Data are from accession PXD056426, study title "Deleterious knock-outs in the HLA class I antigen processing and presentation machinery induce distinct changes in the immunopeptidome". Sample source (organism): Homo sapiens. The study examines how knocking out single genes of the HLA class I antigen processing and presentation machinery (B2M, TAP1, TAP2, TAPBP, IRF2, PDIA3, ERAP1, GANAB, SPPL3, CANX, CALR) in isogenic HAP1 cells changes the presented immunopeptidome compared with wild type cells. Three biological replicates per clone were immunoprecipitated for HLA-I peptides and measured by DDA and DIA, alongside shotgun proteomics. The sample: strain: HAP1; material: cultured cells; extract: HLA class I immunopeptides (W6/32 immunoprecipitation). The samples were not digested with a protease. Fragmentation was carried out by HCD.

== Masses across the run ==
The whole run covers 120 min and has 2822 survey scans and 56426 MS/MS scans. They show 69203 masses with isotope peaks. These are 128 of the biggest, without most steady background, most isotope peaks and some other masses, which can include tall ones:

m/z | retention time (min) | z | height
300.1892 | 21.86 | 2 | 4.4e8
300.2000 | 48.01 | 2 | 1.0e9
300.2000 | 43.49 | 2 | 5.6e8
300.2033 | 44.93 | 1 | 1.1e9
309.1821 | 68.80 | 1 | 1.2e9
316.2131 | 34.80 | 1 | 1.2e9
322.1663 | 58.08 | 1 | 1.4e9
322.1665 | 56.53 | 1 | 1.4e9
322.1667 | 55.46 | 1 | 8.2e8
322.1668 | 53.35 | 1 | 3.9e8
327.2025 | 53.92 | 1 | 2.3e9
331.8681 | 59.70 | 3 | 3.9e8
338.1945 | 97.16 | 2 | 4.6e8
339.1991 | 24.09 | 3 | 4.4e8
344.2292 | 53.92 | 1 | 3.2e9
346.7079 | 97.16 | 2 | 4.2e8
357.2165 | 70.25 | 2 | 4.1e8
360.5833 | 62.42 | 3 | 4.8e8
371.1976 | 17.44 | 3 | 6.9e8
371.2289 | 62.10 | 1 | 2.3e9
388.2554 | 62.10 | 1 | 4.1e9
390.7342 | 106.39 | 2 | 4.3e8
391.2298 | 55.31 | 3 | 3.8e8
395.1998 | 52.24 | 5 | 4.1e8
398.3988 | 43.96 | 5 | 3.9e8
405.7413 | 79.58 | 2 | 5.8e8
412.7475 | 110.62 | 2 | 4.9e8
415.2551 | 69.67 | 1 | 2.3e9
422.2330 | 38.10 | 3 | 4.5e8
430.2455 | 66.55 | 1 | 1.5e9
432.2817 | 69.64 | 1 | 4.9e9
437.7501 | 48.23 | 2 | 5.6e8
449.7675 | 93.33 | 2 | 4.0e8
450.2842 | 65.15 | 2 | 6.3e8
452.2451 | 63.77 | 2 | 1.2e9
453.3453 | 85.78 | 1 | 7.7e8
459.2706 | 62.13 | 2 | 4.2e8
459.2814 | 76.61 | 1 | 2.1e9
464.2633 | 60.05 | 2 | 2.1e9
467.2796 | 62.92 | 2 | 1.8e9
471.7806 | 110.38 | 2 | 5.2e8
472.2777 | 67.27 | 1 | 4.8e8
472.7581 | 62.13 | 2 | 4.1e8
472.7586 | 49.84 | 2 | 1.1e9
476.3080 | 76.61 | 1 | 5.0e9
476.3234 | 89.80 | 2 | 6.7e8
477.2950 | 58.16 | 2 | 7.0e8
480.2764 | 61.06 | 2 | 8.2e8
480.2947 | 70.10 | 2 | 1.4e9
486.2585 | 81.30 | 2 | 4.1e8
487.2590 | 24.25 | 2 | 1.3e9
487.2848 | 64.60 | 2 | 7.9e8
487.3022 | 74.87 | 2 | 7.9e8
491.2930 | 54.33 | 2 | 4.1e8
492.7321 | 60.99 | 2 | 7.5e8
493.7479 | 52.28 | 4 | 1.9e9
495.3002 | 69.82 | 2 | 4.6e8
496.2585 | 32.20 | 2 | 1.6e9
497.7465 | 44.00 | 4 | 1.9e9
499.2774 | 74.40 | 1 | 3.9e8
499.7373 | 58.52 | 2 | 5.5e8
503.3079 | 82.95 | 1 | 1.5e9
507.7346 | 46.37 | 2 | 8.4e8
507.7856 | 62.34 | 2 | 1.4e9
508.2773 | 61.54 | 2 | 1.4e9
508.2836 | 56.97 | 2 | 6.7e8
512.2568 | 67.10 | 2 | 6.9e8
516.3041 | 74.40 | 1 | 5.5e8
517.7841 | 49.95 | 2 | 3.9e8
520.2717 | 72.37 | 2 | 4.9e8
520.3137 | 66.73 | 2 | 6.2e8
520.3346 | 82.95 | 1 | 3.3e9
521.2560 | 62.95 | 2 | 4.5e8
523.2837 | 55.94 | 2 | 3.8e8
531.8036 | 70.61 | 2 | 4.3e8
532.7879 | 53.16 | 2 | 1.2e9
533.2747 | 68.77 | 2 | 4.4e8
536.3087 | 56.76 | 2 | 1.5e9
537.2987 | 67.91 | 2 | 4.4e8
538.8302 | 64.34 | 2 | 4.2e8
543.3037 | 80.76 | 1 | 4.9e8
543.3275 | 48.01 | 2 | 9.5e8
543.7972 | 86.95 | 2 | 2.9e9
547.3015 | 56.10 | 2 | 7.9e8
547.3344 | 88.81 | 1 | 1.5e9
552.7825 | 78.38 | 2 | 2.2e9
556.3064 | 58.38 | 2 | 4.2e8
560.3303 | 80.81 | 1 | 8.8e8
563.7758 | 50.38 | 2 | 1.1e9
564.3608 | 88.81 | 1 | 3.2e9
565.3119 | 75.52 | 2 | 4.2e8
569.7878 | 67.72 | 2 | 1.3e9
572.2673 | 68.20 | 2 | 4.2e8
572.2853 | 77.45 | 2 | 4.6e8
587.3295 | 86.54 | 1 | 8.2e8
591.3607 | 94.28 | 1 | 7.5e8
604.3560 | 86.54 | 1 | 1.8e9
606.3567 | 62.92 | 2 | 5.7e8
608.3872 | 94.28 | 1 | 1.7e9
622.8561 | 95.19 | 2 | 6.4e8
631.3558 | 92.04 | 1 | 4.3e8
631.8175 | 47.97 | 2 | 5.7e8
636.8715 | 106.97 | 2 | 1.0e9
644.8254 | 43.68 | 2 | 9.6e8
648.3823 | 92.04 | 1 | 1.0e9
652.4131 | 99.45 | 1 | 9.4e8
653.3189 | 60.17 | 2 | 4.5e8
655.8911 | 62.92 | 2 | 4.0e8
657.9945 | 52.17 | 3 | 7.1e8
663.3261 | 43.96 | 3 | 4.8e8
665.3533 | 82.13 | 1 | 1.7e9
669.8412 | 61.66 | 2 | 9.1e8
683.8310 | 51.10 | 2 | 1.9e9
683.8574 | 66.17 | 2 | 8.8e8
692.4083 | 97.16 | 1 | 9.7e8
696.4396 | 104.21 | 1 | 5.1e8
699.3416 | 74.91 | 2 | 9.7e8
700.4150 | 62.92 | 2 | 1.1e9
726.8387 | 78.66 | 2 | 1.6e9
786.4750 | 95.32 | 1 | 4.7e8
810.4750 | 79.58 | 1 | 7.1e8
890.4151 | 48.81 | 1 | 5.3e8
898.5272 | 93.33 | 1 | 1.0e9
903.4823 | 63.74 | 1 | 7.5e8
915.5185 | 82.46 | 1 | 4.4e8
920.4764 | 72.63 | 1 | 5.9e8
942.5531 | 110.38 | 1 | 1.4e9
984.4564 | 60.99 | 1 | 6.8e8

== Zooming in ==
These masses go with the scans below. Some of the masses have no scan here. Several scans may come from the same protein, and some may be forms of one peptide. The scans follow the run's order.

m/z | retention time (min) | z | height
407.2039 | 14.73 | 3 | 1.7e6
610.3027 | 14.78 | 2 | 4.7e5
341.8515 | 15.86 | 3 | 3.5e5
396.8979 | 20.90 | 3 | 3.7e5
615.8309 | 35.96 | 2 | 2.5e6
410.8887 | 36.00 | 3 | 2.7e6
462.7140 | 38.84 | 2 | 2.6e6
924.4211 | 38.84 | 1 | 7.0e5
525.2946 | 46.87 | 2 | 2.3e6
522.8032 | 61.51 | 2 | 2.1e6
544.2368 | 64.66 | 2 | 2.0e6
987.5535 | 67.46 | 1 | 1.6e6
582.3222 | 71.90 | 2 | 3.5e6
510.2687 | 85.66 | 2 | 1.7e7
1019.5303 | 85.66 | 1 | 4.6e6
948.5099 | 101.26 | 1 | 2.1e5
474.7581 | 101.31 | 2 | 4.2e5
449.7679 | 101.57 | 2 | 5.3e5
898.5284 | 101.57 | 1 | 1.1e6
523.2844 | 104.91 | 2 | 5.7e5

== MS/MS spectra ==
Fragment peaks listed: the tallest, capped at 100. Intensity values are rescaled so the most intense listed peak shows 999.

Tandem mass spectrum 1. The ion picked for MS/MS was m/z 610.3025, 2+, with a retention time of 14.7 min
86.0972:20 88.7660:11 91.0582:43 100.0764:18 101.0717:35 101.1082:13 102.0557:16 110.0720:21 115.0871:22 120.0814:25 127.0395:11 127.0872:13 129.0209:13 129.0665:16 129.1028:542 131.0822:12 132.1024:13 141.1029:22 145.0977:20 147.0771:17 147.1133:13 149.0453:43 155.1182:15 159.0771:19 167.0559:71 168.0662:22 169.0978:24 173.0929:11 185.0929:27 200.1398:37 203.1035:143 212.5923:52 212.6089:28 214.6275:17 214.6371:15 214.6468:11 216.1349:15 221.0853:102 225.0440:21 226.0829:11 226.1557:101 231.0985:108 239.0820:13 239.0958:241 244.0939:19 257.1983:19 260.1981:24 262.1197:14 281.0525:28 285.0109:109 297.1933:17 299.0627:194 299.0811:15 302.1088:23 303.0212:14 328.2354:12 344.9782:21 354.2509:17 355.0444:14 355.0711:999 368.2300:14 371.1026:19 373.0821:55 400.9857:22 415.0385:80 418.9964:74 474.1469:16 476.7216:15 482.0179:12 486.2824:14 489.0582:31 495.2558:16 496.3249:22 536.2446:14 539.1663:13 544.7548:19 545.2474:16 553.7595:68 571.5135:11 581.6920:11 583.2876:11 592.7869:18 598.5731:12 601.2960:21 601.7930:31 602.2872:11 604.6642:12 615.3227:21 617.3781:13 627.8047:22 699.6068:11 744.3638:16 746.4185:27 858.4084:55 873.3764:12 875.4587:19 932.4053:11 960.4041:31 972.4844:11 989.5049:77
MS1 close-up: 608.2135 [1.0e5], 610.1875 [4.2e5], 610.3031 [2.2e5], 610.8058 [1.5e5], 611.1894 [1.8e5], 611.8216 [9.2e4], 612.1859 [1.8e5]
Ion assignments:
a2+	203.1035
b2+	231.0985
y8+	989.5049
b8+	960.4041
p-NH3++	601.7930
y6+	746.4185
y2+	260.1981
p-H2O++	601.2960
imm(L/I)	86.0972
b9++	544.7548
y7+	875.4587
imm(E)	102.0557
y8++	495.2558
b9-NH3++	536.2446
y5+	617.3781
imm(K)	101.1082
y1+	132.1024
b7+	873.3764
y8-NH3+	972.4844
a8+	932.4053
Putative peptide: TENEERNSKL
Match probability: 0.90

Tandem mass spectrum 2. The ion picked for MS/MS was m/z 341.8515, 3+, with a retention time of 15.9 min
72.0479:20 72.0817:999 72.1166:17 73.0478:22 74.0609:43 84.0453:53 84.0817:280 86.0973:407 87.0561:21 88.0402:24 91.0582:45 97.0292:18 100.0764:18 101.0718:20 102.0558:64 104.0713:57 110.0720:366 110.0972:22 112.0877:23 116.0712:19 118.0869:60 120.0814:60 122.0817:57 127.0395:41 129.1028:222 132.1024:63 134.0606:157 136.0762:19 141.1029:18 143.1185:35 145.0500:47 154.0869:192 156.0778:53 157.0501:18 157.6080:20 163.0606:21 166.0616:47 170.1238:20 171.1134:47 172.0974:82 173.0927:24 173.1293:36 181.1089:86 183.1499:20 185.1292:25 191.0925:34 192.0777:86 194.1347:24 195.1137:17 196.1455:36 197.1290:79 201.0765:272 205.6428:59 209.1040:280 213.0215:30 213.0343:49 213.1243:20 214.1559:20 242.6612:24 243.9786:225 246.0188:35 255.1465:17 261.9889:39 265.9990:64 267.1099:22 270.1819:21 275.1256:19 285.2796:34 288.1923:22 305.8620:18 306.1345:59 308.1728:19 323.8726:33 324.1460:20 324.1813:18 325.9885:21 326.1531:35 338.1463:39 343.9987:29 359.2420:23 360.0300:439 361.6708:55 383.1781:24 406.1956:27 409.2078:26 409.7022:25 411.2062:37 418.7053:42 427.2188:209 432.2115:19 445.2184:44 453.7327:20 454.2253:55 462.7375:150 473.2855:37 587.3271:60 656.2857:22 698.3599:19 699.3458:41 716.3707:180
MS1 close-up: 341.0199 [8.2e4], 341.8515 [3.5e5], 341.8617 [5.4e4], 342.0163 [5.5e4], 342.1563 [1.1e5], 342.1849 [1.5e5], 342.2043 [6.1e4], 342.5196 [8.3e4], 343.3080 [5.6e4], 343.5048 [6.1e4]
Ion assignments:
imm(V)	72.0817
imm(L/I)	86.0973
imm(H)	110.0720
y7++	427.2188
y6+	716.3707
y8++	462.7375
imm(E)	102.0558
y1+	132.1024
y5+	587.3271
y8-NH3++	454.2253
imm(E-H2O)	84.0453
b2+	171.1134
y7-NH3++	418.7053
y6-NH3+	699.3458
internal AHE	338.1463
b7++	411.2062
y4+	473.2855
a2+	143.1185
y2-H2O+	185.1292
y3+	359.2420
imm(R-NH3)	112.0877
imm(N)	87.0561
y8-H2O++	453.7327
b6-H2O++	324.1460
b3+	308.1728
y6-H2O+	698.3599
Putative peptide: VAHENNRAL
Match probability: 0.99

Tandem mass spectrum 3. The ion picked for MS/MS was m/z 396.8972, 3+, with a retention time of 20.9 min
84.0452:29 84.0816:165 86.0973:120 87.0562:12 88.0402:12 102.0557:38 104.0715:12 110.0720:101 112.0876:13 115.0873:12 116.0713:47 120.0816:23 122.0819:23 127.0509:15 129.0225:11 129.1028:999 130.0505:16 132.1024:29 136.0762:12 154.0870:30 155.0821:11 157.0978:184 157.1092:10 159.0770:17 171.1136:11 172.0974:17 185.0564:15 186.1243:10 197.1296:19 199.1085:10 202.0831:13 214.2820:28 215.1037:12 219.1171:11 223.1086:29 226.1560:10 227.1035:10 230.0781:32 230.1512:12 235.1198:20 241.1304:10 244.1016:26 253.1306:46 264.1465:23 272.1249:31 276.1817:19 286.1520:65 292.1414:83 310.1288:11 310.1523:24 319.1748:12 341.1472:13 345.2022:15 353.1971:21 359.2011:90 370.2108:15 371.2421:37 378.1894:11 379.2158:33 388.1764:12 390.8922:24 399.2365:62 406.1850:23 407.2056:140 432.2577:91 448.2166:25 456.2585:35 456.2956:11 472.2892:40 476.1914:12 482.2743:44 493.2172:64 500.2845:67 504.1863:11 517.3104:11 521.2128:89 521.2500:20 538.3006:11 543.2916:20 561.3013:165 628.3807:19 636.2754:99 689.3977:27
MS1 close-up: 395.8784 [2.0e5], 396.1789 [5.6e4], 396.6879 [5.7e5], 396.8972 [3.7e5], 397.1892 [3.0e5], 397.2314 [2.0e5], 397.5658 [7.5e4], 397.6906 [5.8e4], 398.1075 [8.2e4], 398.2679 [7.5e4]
Ion assignments:
imm(K-NH3)	84.0816
y5+	561.3013
imm(L/I)	86.0973
y4+	432.2577
b4+	500.2845
b2+	286.1520
b3+	399.2365
b4-H2O+	482.2743
a4+	472.2892
imm(E)	102.0557
a3+	371.2421
b6++	379.2158
y1+	132.1024
imm(E-H2O)	84.0452
y6+	689.3977
p-H2O+++	390.8922
y5-H2O+	543.2916
b5+	628.3807
y6++	345.2022
b6-H2O++	370.2108
imm(R-NH3)	112.0876
Putative peptide: RELTKEGRSL
Match probability: 0.99

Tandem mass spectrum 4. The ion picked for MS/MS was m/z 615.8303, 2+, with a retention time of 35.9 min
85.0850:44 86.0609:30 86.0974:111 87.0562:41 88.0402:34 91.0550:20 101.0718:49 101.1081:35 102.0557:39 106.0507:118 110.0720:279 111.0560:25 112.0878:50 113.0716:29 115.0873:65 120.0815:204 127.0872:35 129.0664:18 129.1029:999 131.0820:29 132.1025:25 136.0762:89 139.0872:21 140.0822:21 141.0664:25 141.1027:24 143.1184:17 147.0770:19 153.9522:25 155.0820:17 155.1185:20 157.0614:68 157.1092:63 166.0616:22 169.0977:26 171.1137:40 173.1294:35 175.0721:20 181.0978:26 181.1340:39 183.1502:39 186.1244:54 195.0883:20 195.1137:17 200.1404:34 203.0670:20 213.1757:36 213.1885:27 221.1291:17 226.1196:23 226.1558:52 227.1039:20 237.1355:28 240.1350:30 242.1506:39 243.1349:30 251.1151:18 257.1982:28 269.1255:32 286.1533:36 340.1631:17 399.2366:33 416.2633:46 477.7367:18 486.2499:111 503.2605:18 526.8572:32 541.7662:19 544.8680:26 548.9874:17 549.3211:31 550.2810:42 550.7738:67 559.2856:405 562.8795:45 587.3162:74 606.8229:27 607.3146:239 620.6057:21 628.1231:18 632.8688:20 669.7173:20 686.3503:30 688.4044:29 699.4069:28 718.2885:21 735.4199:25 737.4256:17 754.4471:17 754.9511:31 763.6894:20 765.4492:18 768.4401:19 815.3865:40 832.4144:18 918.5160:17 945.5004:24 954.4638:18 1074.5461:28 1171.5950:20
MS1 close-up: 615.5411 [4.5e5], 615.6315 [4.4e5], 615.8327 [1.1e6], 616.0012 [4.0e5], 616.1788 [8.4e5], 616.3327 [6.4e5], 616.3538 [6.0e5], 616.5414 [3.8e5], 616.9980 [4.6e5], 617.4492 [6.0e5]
Ion assignments:
p-NH3++	607.3146
imm(L/I)	86.0974
b8++	486.2499
imm(R-NH3)	112.0878
imm(Q)	101.0718
y3+	416.2633
b9++	550.2810
b7+	815.3865
imm(E)	102.0557
y2-H2O+	242.1506
b2+	286.1533
b3+	399.2366
b2-NH3+	269.1255
b6+	686.3503
y2-NH3+	243.1349
y9+	1074.5461
p-H2O++	606.8229
y1+	132.1025
y8+	945.5004
b9-NH3++	541.7662
y7+	832.4144
b8-NH3++	477.7367
b8-NH3+	954.4638
Putative peptide: RELSEAERQL
Match probability: 0.99

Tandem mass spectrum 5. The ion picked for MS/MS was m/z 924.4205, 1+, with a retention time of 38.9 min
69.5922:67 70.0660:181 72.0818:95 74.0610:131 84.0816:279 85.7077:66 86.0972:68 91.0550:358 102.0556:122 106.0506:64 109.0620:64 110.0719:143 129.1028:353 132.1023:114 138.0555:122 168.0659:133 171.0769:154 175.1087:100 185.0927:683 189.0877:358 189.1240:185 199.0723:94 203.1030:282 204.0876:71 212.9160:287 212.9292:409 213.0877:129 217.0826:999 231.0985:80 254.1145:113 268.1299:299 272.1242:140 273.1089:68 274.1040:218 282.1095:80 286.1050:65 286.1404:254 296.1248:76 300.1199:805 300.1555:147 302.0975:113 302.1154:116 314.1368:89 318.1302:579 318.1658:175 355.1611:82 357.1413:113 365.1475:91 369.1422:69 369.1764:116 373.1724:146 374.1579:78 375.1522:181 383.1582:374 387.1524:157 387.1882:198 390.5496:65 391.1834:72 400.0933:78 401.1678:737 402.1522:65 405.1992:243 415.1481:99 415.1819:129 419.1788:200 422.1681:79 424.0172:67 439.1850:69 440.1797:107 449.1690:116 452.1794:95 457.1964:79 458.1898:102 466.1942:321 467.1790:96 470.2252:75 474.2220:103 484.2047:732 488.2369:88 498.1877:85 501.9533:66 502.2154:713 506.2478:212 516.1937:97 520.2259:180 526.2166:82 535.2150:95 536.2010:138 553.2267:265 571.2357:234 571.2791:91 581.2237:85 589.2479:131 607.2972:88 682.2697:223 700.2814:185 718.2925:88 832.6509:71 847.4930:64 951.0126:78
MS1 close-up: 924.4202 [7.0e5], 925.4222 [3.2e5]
Ion assignments:
b2+	217.0826
b4-H2O+	401.1678
b5-H2O+	502.2154
b3+	318.1302
a2+	189.0877
y4+	405.1992
internal SEG	274.1040
y5+	506.2478
b4+	419.1788
y4-H2O+	387.1882
y2+	189.1240
internal TSEG	375.1522
b5+	520.2259
y3+	318.1658
y3-H2O+	300.1555
imm(T)	74.0610
b6-H2O+	589.2479
imm(E)	102.0556
y1+	132.1023
y5-H2O+	488.2369
b7-H2O+	718.2925
y6+	607.2972
a4+	391.1834
imm(L/I)	86.0972
Putative peptide: SETTTSEGL
Match probability: 0.99

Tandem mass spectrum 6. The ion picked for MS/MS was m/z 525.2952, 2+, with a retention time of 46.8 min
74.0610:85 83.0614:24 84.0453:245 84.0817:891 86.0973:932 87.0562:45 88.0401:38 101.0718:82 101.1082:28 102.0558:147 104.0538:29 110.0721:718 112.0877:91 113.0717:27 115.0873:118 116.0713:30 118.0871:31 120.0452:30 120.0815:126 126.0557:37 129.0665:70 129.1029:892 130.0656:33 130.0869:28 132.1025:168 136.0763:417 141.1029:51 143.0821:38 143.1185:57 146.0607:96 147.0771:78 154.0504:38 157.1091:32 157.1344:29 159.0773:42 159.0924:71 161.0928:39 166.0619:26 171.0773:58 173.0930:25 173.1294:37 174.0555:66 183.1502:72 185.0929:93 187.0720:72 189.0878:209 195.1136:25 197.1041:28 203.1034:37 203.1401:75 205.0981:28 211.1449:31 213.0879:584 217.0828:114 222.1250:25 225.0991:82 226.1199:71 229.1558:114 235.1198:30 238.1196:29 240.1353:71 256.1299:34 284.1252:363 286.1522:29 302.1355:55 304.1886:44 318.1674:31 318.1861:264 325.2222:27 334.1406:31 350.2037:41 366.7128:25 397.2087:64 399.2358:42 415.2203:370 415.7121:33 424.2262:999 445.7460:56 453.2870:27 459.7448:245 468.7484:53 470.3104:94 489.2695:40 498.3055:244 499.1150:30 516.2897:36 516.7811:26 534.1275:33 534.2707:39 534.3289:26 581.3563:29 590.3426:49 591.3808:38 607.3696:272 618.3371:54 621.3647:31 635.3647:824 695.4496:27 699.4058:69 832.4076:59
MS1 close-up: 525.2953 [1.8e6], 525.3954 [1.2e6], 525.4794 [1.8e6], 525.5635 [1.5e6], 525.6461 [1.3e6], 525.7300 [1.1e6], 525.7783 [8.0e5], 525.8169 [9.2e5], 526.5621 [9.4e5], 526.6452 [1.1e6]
Ion assignments:
b7++	424.2262
imm(L/I)	86.0973
b5+	635.3647
imm(H)	110.0721
internal PD	213.0879
y4+	415.2203
internal PDA	284.1252
a5+	607.3696
b5++	318.1861
b8++	459.7448
imm(E-H2O)	84.0453
b4+	498.3055
y1+	132.1025
imm(E)	102.0558
a4+	470.3104
internal PD-CO	185.0929
imm(R-NH3)	112.0877
y2+	203.1401
internal DA	187.0720
y4-H2O+	397.2087
b5-NH3+	618.3371
internal DA-CO	159.0773
b3+	399.2358
y5-H2O+	534.2707
imm(D)	88.0401
p-H2O++	516.2897
b7-NH3++	415.7121
y3+	318.1674
internal HP	235.1198
b2+	286.1522
p-NH3++	516.7811
b6++	366.7128
Putative peptide: RELVHPDAL
Match probability: 0.99

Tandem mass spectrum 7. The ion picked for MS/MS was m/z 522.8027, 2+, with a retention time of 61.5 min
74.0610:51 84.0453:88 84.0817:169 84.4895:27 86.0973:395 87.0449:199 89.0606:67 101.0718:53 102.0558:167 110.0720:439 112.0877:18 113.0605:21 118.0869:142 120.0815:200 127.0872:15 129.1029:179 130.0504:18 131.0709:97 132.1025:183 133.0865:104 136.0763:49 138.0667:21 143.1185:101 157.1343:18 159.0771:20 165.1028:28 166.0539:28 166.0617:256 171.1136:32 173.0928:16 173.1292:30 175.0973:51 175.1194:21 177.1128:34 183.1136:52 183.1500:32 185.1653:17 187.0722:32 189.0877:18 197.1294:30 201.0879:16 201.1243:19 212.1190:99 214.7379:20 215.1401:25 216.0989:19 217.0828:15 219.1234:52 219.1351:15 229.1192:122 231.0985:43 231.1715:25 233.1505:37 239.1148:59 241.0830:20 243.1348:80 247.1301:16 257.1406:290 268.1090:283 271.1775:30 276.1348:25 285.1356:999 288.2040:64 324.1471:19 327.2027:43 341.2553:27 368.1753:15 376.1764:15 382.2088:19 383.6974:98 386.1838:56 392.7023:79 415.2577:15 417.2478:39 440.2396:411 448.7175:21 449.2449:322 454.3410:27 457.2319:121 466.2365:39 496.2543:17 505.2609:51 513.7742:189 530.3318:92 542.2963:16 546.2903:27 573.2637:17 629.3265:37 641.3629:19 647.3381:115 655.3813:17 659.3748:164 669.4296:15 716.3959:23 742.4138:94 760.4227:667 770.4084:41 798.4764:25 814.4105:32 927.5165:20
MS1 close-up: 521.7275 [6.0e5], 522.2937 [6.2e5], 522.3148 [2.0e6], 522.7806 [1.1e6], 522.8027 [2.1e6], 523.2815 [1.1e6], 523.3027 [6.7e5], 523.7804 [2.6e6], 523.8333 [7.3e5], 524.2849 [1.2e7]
Ion assignments:
imm(L/I)	86.0973
imm(K-NH3)	84.0817
imm(E)	102.0558
y1+	118.0869
y2-H2O+	229.1192
imm(E-H2O)	84.0453
imm(T)	74.0610
b4+	454.3410
b3+	341.2553
b7+	798.4764
b8+	927.5165
y2+	247.1301
y3+	376.1764
b6+	669.4296
Putative peptide: KLVINTEEV
Match probability: 0.90

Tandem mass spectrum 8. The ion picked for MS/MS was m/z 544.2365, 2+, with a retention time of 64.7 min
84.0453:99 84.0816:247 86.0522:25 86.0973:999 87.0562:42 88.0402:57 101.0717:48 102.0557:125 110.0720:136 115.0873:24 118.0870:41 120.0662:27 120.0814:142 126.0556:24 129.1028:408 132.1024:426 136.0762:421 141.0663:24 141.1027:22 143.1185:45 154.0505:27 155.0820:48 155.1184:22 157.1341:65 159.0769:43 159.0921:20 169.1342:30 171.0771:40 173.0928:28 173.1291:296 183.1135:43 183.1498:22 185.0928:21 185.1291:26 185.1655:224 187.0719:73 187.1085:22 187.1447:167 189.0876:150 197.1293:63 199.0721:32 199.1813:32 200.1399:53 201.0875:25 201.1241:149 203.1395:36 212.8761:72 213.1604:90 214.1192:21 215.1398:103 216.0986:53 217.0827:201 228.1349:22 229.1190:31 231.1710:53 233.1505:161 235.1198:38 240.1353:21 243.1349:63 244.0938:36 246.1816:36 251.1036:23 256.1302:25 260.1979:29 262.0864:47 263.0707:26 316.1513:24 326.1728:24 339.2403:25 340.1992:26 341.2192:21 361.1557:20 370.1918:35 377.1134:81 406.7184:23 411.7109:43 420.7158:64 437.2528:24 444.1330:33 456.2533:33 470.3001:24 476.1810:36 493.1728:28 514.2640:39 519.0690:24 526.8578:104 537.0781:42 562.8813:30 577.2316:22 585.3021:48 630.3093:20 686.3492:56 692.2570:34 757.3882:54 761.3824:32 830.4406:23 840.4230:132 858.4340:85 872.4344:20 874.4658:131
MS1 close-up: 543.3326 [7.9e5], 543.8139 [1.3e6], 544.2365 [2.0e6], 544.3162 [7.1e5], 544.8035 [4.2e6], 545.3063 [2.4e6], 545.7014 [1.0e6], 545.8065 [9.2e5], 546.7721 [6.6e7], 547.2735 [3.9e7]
Ion assignments:
imm(L/I)	86.0973
y1+	132.1024
imm(Y)	136.0762
b2+	217.0827
y2+	233.1505
a2+	189.0876
imm(E)	102.0557
y2-H2O+	215.1398
imm(E-H2O)	84.0453
internal NM(ox)D	377.1134
imm(D)	88.0402
imm(N)	87.0562
internal VNM(ox)D	476.1810
b6+	692.2570
b2-H2O+	199.0721
b3+	316.1513
b5+	577.2316
internal VNM(ox)	361.1557
Putative peptide: SEVNM(ox)DYTL
Match probability: 0.99

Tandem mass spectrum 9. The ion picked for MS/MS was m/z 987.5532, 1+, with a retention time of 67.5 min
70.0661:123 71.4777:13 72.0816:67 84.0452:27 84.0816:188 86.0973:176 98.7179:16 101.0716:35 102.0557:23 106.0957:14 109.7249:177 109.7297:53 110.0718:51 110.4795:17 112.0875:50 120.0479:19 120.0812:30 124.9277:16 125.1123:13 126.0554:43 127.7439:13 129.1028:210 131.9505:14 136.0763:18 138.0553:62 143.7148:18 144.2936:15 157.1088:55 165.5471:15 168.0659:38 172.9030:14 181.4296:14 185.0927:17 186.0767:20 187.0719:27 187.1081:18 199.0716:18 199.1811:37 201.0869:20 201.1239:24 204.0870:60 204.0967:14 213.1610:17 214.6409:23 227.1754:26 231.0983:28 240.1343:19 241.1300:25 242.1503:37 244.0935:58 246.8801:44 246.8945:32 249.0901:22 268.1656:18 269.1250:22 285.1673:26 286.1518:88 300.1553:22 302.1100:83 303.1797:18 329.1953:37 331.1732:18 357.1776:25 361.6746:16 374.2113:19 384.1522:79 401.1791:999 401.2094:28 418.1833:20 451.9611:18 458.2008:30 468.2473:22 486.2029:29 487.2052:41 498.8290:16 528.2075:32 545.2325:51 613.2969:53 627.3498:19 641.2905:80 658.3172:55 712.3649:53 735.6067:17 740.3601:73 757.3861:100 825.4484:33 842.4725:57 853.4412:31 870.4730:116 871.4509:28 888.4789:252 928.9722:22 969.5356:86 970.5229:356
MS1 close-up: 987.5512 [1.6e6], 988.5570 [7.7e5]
Ion assignments:
b3+	401.1791
p-NH3+	970.5229
imm(L/I)	86.0973
b8+	870.4730
b7+	757.3861
b2+	286.1518
p-H2O+	969.5356
b6-NH3+	641.2905
b7-NH3+	740.3601
imm(V)	72.0816
a8+	842.4725
b6+	658.3172
b5+	545.2325
imm(R-NH3)	112.0875
b5-NH3+	528.2075
b8-NH3+	853.4412
b4+	458.2008
imm(E-H2O)	84.0452
internal SI	201.1239
imm(E)	102.0557
y2-H2O+	213.1610
Putative peptide: REDGSIVIV
Match probability: 0.99

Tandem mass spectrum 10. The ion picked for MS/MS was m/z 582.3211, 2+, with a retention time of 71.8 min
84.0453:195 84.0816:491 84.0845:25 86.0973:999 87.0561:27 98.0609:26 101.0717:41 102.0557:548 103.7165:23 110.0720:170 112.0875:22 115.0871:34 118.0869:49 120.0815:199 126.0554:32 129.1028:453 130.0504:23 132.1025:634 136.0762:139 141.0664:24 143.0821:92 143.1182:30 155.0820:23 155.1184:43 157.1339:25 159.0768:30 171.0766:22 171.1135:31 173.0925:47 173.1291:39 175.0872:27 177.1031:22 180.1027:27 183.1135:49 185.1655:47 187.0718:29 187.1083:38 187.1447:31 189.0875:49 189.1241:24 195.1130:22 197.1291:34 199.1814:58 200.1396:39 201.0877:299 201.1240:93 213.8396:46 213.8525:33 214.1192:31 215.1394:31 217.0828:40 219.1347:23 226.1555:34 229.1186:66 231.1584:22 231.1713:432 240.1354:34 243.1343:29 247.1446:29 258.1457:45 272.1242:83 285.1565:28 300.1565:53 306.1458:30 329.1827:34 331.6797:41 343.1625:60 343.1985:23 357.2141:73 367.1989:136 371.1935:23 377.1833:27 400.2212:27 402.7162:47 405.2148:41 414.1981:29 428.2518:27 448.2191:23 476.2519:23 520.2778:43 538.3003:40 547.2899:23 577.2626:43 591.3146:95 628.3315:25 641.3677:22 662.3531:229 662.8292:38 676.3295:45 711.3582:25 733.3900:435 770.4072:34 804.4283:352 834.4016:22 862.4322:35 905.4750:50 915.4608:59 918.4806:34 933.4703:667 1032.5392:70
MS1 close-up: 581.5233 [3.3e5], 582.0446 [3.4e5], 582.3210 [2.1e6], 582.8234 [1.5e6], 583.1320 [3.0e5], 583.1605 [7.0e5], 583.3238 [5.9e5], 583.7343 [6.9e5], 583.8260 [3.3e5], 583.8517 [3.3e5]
Ion assignments:
imm(L/I)	86.0973
b9+	933.4703
y1+	132.1025
imm(E)	102.0557
imm(K-NH3)	84.0816
b7+	733.3900
y2+	231.1713
b8+	804.4283
internal AE	201.0877
b6+	662.3531
imm(E-H2O)	84.0453
imm(Y)	136.0762
b7++	367.1989
b5+	591.3146
internal EV-CO	201.1240
internal AA	143.0821
internal AAE	272.1242
b3+	357.2141
b10+	1032.5392
internal EV	229.1186
internal AAAE	343.1625
b9-H2O+	915.4608
internal AEV	300.1565
a9+	905.4750
internal AE-CO	173.0925
b8++	402.7162
b2+	258.1457
b4+	520.2778
b6++	331.6797
internal VYAA	405.2148
b2-H2O+	240.1354
internal AA-CO	115.0871
internal AAA	214.1192
internal YAA	306.1458
internal AAAA	285.1565
internal YAAA	377.1833
internal AAEV	371.1935
Putative peptide: KEVYAAAAEVL
Match probability: 0.99

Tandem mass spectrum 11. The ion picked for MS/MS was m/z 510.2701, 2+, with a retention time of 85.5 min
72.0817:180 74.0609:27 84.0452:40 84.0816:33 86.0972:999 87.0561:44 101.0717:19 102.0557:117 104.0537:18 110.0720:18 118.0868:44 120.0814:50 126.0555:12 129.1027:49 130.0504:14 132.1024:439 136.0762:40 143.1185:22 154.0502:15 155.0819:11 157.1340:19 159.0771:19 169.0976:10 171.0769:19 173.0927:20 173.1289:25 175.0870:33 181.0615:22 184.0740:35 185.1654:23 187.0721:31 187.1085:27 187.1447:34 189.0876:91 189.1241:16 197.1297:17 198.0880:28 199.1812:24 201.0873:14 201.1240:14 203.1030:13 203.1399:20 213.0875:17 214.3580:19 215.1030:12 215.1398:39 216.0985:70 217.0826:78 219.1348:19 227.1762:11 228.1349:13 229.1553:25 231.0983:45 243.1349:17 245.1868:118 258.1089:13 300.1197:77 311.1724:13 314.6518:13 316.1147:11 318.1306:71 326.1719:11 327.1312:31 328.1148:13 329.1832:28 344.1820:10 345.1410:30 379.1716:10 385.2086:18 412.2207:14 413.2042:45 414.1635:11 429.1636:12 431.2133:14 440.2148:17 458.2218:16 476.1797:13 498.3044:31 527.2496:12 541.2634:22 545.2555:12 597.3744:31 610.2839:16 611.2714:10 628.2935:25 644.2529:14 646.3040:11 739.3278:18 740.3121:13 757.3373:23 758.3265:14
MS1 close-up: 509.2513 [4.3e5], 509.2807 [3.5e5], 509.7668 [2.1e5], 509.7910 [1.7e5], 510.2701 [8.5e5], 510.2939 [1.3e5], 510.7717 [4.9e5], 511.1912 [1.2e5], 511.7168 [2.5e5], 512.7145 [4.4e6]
Ion assignments:
imm(L/I)	86.0972
y1+	132.1024
y2+	245.1868
imm(E)	102.0557
a2+	189.0876
b2+	217.0826
b3-H2O+	300.1197
b3+	318.1306
internal NT	216.0985
internal ET	231.0983
b4-H2O+	413.2042
imm(N)	87.0561
imm(E-H2O)	84.0452
internal TI	215.1398
internal TI-CO	187.1447
internal NTE-H2O	327.1312
internal NTE	345.1410
internal TIN	329.1832
internal NT-H2O	198.0880
imm(T)	74.0609
b6-H2O+	628.2935
b7-H2O+	757.3373
internal ET-H2O	213.0875
internal EL	243.1349
internal TI-H2O	197.1297
b4+	431.2133
b7-NH3+	758.3265
internal ET-CO	203.1030
internal TIN-H2O	311.1724
internal IN	228.1349
b5+	545.2555
b5-H2O+	527.2496
b6+	646.3040
internal ETI-H2O	326.1719
y2-H2O+	227.1762
internal ETI	344.1820
Putative peptide: SETINTELL
Match probability: 0.98

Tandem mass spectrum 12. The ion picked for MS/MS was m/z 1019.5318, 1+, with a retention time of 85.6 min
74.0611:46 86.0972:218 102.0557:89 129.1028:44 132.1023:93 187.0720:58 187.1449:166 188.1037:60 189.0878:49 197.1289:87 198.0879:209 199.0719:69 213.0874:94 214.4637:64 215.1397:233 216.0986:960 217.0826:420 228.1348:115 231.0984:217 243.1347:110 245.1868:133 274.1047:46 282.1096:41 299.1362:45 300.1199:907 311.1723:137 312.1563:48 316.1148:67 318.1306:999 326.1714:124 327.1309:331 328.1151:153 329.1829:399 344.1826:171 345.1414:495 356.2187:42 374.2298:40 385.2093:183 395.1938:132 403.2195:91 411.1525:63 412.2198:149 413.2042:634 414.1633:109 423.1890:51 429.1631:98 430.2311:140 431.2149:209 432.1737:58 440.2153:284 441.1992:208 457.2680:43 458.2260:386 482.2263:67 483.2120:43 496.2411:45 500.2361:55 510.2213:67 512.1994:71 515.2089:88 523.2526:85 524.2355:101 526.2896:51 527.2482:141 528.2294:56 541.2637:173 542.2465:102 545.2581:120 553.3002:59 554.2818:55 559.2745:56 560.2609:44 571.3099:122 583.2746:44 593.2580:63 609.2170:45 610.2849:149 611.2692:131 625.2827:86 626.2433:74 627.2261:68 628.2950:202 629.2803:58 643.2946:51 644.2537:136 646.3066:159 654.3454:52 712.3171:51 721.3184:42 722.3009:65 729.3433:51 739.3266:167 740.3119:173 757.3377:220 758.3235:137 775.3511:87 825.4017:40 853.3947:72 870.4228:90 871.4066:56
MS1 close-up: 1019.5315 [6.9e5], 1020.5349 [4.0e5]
Same neutral mass as scan 11, at another charge and at about the same time. Shared peaks include scan 11's b2+, b3+, b4+, b5+, b6+, y1+ and y2+.
Ion assignments:
b3+	318.1306
b4-H2O+	413.2042
internal NTE	345.1414
b2+	217.0826
internal TIN	329.1829
internal ETIN	458.2260
internal NTE-H2O	327.1309
b7-H2O+	757.3377
imm(L/I)	86.0972
b4+	431.2149
b6-H2O+	628.2950
internal ETI	344.1826
b6+	646.3066
b5-H2O+	527.2482
internal TINT	430.2311
b7-NH3+	758.3235
internal TIN-H2O	311.1723
y2+	245.1868
internal ETI-H2O	326.1714
y5-H2O+	571.3099
b5+	545.2581
y1+	132.1023
a4+	403.2195
b8-H2O+	870.4228
imm(E)	102.0557
b7+	775.3511
b6-NH3+	629.2803
b8-NH3+	871.4066
b5-NH3+	528.2294
a2+	189.0878
imm(T)	74.0611
y4-H2O+	457.2680
y3-H2O+	356.2187
y3+	374.2298
Putative peptide: SETINTELL
Match probability: 0.99

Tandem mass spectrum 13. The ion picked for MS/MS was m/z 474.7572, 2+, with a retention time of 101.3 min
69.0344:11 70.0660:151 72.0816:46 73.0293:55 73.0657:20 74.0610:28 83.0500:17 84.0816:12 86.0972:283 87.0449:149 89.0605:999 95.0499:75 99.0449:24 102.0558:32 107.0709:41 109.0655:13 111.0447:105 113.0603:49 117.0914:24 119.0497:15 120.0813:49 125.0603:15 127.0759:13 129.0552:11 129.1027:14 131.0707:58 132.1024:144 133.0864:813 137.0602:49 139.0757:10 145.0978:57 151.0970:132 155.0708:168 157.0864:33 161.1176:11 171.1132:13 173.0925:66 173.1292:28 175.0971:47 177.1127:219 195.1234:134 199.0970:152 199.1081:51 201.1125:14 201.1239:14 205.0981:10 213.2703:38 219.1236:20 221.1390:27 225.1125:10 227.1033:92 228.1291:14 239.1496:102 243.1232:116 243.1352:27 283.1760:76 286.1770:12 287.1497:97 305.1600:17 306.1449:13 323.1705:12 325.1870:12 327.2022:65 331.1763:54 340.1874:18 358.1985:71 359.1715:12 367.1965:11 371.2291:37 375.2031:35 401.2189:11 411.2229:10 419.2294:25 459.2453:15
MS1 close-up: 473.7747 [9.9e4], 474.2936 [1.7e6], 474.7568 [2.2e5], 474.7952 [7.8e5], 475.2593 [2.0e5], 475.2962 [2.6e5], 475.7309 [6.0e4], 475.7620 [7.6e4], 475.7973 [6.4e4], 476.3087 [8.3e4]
Ion assignments:
imm(L/I)	86.0972
imm(P)	70.0660
y1+	132.1024
y3+	358.1985
b2+	173.0925
a2+	145.0978
imm(F)	120.0813
imm(E)	102.0558
a1+	74.0610
y2-H2O+	243.1352
y3-H2O+	340.1874
y4+	459.2453
b3+	286.1770
b4-H2O+	325.1870
Putative peptide: TAIGFTPEL
Match probability: 0.98

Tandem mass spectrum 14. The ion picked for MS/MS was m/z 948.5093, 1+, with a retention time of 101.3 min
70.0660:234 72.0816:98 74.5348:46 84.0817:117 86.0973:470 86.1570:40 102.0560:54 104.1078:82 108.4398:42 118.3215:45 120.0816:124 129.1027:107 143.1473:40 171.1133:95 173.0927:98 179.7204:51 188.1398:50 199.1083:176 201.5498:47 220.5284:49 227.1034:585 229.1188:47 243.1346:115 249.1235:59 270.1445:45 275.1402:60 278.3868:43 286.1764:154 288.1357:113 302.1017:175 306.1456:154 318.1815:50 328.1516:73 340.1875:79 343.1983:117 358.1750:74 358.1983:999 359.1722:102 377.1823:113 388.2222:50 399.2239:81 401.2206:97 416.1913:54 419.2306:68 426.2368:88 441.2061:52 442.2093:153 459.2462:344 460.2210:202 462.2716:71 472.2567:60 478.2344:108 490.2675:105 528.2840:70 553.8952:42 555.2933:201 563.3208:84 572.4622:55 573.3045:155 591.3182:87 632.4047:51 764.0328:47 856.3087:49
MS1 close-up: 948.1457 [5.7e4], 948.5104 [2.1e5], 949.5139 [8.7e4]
Same neutral mass as scan 13, in a different charge state and at about the same time. Shared peaks include that scan's b2+, b3+, y3+ and y4+.
Ion assignments:
y3+	358.1983
imm(L/I)	86.0973
y4+	459.2462
imm(P)	70.0660
b6-H2O+	573.3045
b3+	286.1764
internal GFT	306.1456
imm(F)	120.0816
b4+	343.1983
y2-H2O+	243.1346
internal GFT-H2O	288.1357
b5+	490.2675
b2+	173.0927
b6+	591.3182
a6+	563.3208
y3-H2O+	340.1875
internal TPE	328.1516
a5+	462.2716
internal IGFT	419.2306
b5-H2O+	472.2567
imm(E)	102.0560
internal IGF	318.1815
Putative peptide: TAIGFTPEL
Match probability: 0.99

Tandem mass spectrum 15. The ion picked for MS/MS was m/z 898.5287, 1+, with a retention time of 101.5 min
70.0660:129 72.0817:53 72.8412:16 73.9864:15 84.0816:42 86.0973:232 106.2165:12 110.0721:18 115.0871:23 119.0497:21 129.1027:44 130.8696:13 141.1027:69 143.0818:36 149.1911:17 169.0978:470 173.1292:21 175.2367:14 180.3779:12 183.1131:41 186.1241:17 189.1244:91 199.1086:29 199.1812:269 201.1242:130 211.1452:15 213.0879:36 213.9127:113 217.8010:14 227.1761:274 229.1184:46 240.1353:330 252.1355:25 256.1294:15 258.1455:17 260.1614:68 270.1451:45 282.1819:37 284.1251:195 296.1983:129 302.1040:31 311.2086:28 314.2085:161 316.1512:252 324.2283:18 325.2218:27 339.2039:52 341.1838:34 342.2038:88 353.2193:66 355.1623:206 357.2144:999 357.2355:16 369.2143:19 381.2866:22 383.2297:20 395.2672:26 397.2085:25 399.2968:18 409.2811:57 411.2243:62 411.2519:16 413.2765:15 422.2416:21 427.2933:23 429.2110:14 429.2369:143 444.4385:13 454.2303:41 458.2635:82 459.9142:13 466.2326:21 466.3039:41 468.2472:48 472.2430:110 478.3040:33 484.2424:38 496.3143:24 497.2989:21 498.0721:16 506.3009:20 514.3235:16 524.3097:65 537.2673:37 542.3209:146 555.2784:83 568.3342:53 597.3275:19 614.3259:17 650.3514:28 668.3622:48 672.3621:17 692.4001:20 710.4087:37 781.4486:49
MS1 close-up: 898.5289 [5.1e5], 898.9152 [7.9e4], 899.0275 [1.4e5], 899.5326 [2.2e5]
Ion assignments:
y4+	357.2144
internal PA	169.0978
internal PAA	240.1353
b2+	227.1761
a2+	199.1812
internal SLD	316.1512
imm(L/I)	86.0973
internal DPAA	355.1623
internal DPA	284.1251
b3+	314.2085
b5+	542.3209
internal LSLD	429.2369
internal LS	201.1242
imm(P)	70.0660
y5+	472.2430
y2+	189.1244
internal PA-CO	141.1027
y3+	260.1614
b5-H2O+	524.3097
b4-H2O+	409.2811
imm(V)	72.0817
y4-H2O+	339.2039
b8+	781.4486
internal LD	229.1184
internal LS-H2O	183.1131
y5-H2O+	454.2303
b7+	710.4087
internal AA	143.0818
internal DP	213.0879
internal LDPA	397.2085
b4+	427.2933
internal AA-CO	115.0871
internal LS-CO	173.1292
b7-H2O+	692.4001
a4+	399.2968
y7+	672.3621
a5+	514.3235
Putative peptide: LLSLDPAAV
Match probability: 0.99

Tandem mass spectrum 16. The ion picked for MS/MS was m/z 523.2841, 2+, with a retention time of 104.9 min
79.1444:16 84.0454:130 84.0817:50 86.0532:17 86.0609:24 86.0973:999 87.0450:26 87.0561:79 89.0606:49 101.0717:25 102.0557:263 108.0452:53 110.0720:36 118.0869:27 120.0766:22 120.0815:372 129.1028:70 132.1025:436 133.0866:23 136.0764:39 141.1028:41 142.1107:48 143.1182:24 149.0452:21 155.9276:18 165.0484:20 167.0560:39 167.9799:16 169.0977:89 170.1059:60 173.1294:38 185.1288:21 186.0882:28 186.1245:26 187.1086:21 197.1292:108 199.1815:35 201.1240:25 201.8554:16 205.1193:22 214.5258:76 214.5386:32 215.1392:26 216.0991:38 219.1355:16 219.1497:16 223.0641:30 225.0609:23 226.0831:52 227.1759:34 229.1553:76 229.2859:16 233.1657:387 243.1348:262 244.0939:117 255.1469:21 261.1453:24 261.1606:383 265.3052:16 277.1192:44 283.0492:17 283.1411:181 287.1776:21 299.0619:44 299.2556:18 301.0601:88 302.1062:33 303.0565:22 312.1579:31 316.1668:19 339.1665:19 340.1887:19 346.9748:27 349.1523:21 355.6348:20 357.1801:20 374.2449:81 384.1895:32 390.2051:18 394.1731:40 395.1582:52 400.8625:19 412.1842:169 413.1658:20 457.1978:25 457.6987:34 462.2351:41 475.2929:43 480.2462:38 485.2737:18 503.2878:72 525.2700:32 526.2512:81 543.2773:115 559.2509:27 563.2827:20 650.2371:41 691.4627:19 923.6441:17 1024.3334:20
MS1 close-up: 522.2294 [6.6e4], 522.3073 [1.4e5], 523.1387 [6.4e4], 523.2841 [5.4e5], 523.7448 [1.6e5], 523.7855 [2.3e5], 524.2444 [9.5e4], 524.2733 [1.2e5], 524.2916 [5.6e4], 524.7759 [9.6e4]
Ion assignments: none made
Putative peptide: unidentified

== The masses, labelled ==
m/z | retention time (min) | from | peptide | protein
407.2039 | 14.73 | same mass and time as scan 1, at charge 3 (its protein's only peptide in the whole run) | TENEERNSKL | MTNAP1 (rests on one peptide)
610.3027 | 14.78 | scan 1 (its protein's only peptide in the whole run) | TENEERNSKL | MTNAP1 (rests on one peptide)
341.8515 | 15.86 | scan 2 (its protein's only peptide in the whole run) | VAHENNRAL | NAPG (rests on one peptide)
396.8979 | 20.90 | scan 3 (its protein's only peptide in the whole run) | RELTKEGRSL | FBXO30 (rests on one peptide)
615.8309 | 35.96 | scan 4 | RELSEAERQL | TUT1
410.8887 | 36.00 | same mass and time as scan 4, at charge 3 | RELSEAERQL | TUT1
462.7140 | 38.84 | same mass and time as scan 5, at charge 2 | SETTTSEGL | KANSL1
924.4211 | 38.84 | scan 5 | SETTTSEGL | KANSL1
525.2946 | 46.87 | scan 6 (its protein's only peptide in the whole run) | RELVHPDAL | CDKN2D (rests on one peptide)
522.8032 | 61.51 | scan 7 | KLVINTEEV | PRKDC
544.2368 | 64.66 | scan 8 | SEVNM(ox)DYTL | GABRB2 (or a close relative)
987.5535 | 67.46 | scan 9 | REDGSIVIV | WDR7
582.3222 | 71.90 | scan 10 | KEVYAAAAEVL | PRKDC
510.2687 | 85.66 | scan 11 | SETINTELL | PRKDC
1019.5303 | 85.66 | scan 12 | SETINTELL | PRKDC
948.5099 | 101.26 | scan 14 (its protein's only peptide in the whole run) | TAIGFTPEL | POPDC1 (rests on one peptide)
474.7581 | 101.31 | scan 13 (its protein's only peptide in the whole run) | TAIGFTPEL | POPDC1 (rests on one peptide)
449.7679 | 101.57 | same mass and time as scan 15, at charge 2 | LLSLDPAAV | PRKDC
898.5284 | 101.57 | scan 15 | LLSLDPAAV | PRKDC
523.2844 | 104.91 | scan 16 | unlabelled | -

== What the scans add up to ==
- Scans 7, 10, 11, 12 and 15: 4 peptides of DNA-dependent protein kinase catalytic subunit (PRKDC, P78527). These scans cover residues 1564-1572, 2148-2156, 2313-2323 and 2868-2876 of its 4128 residues.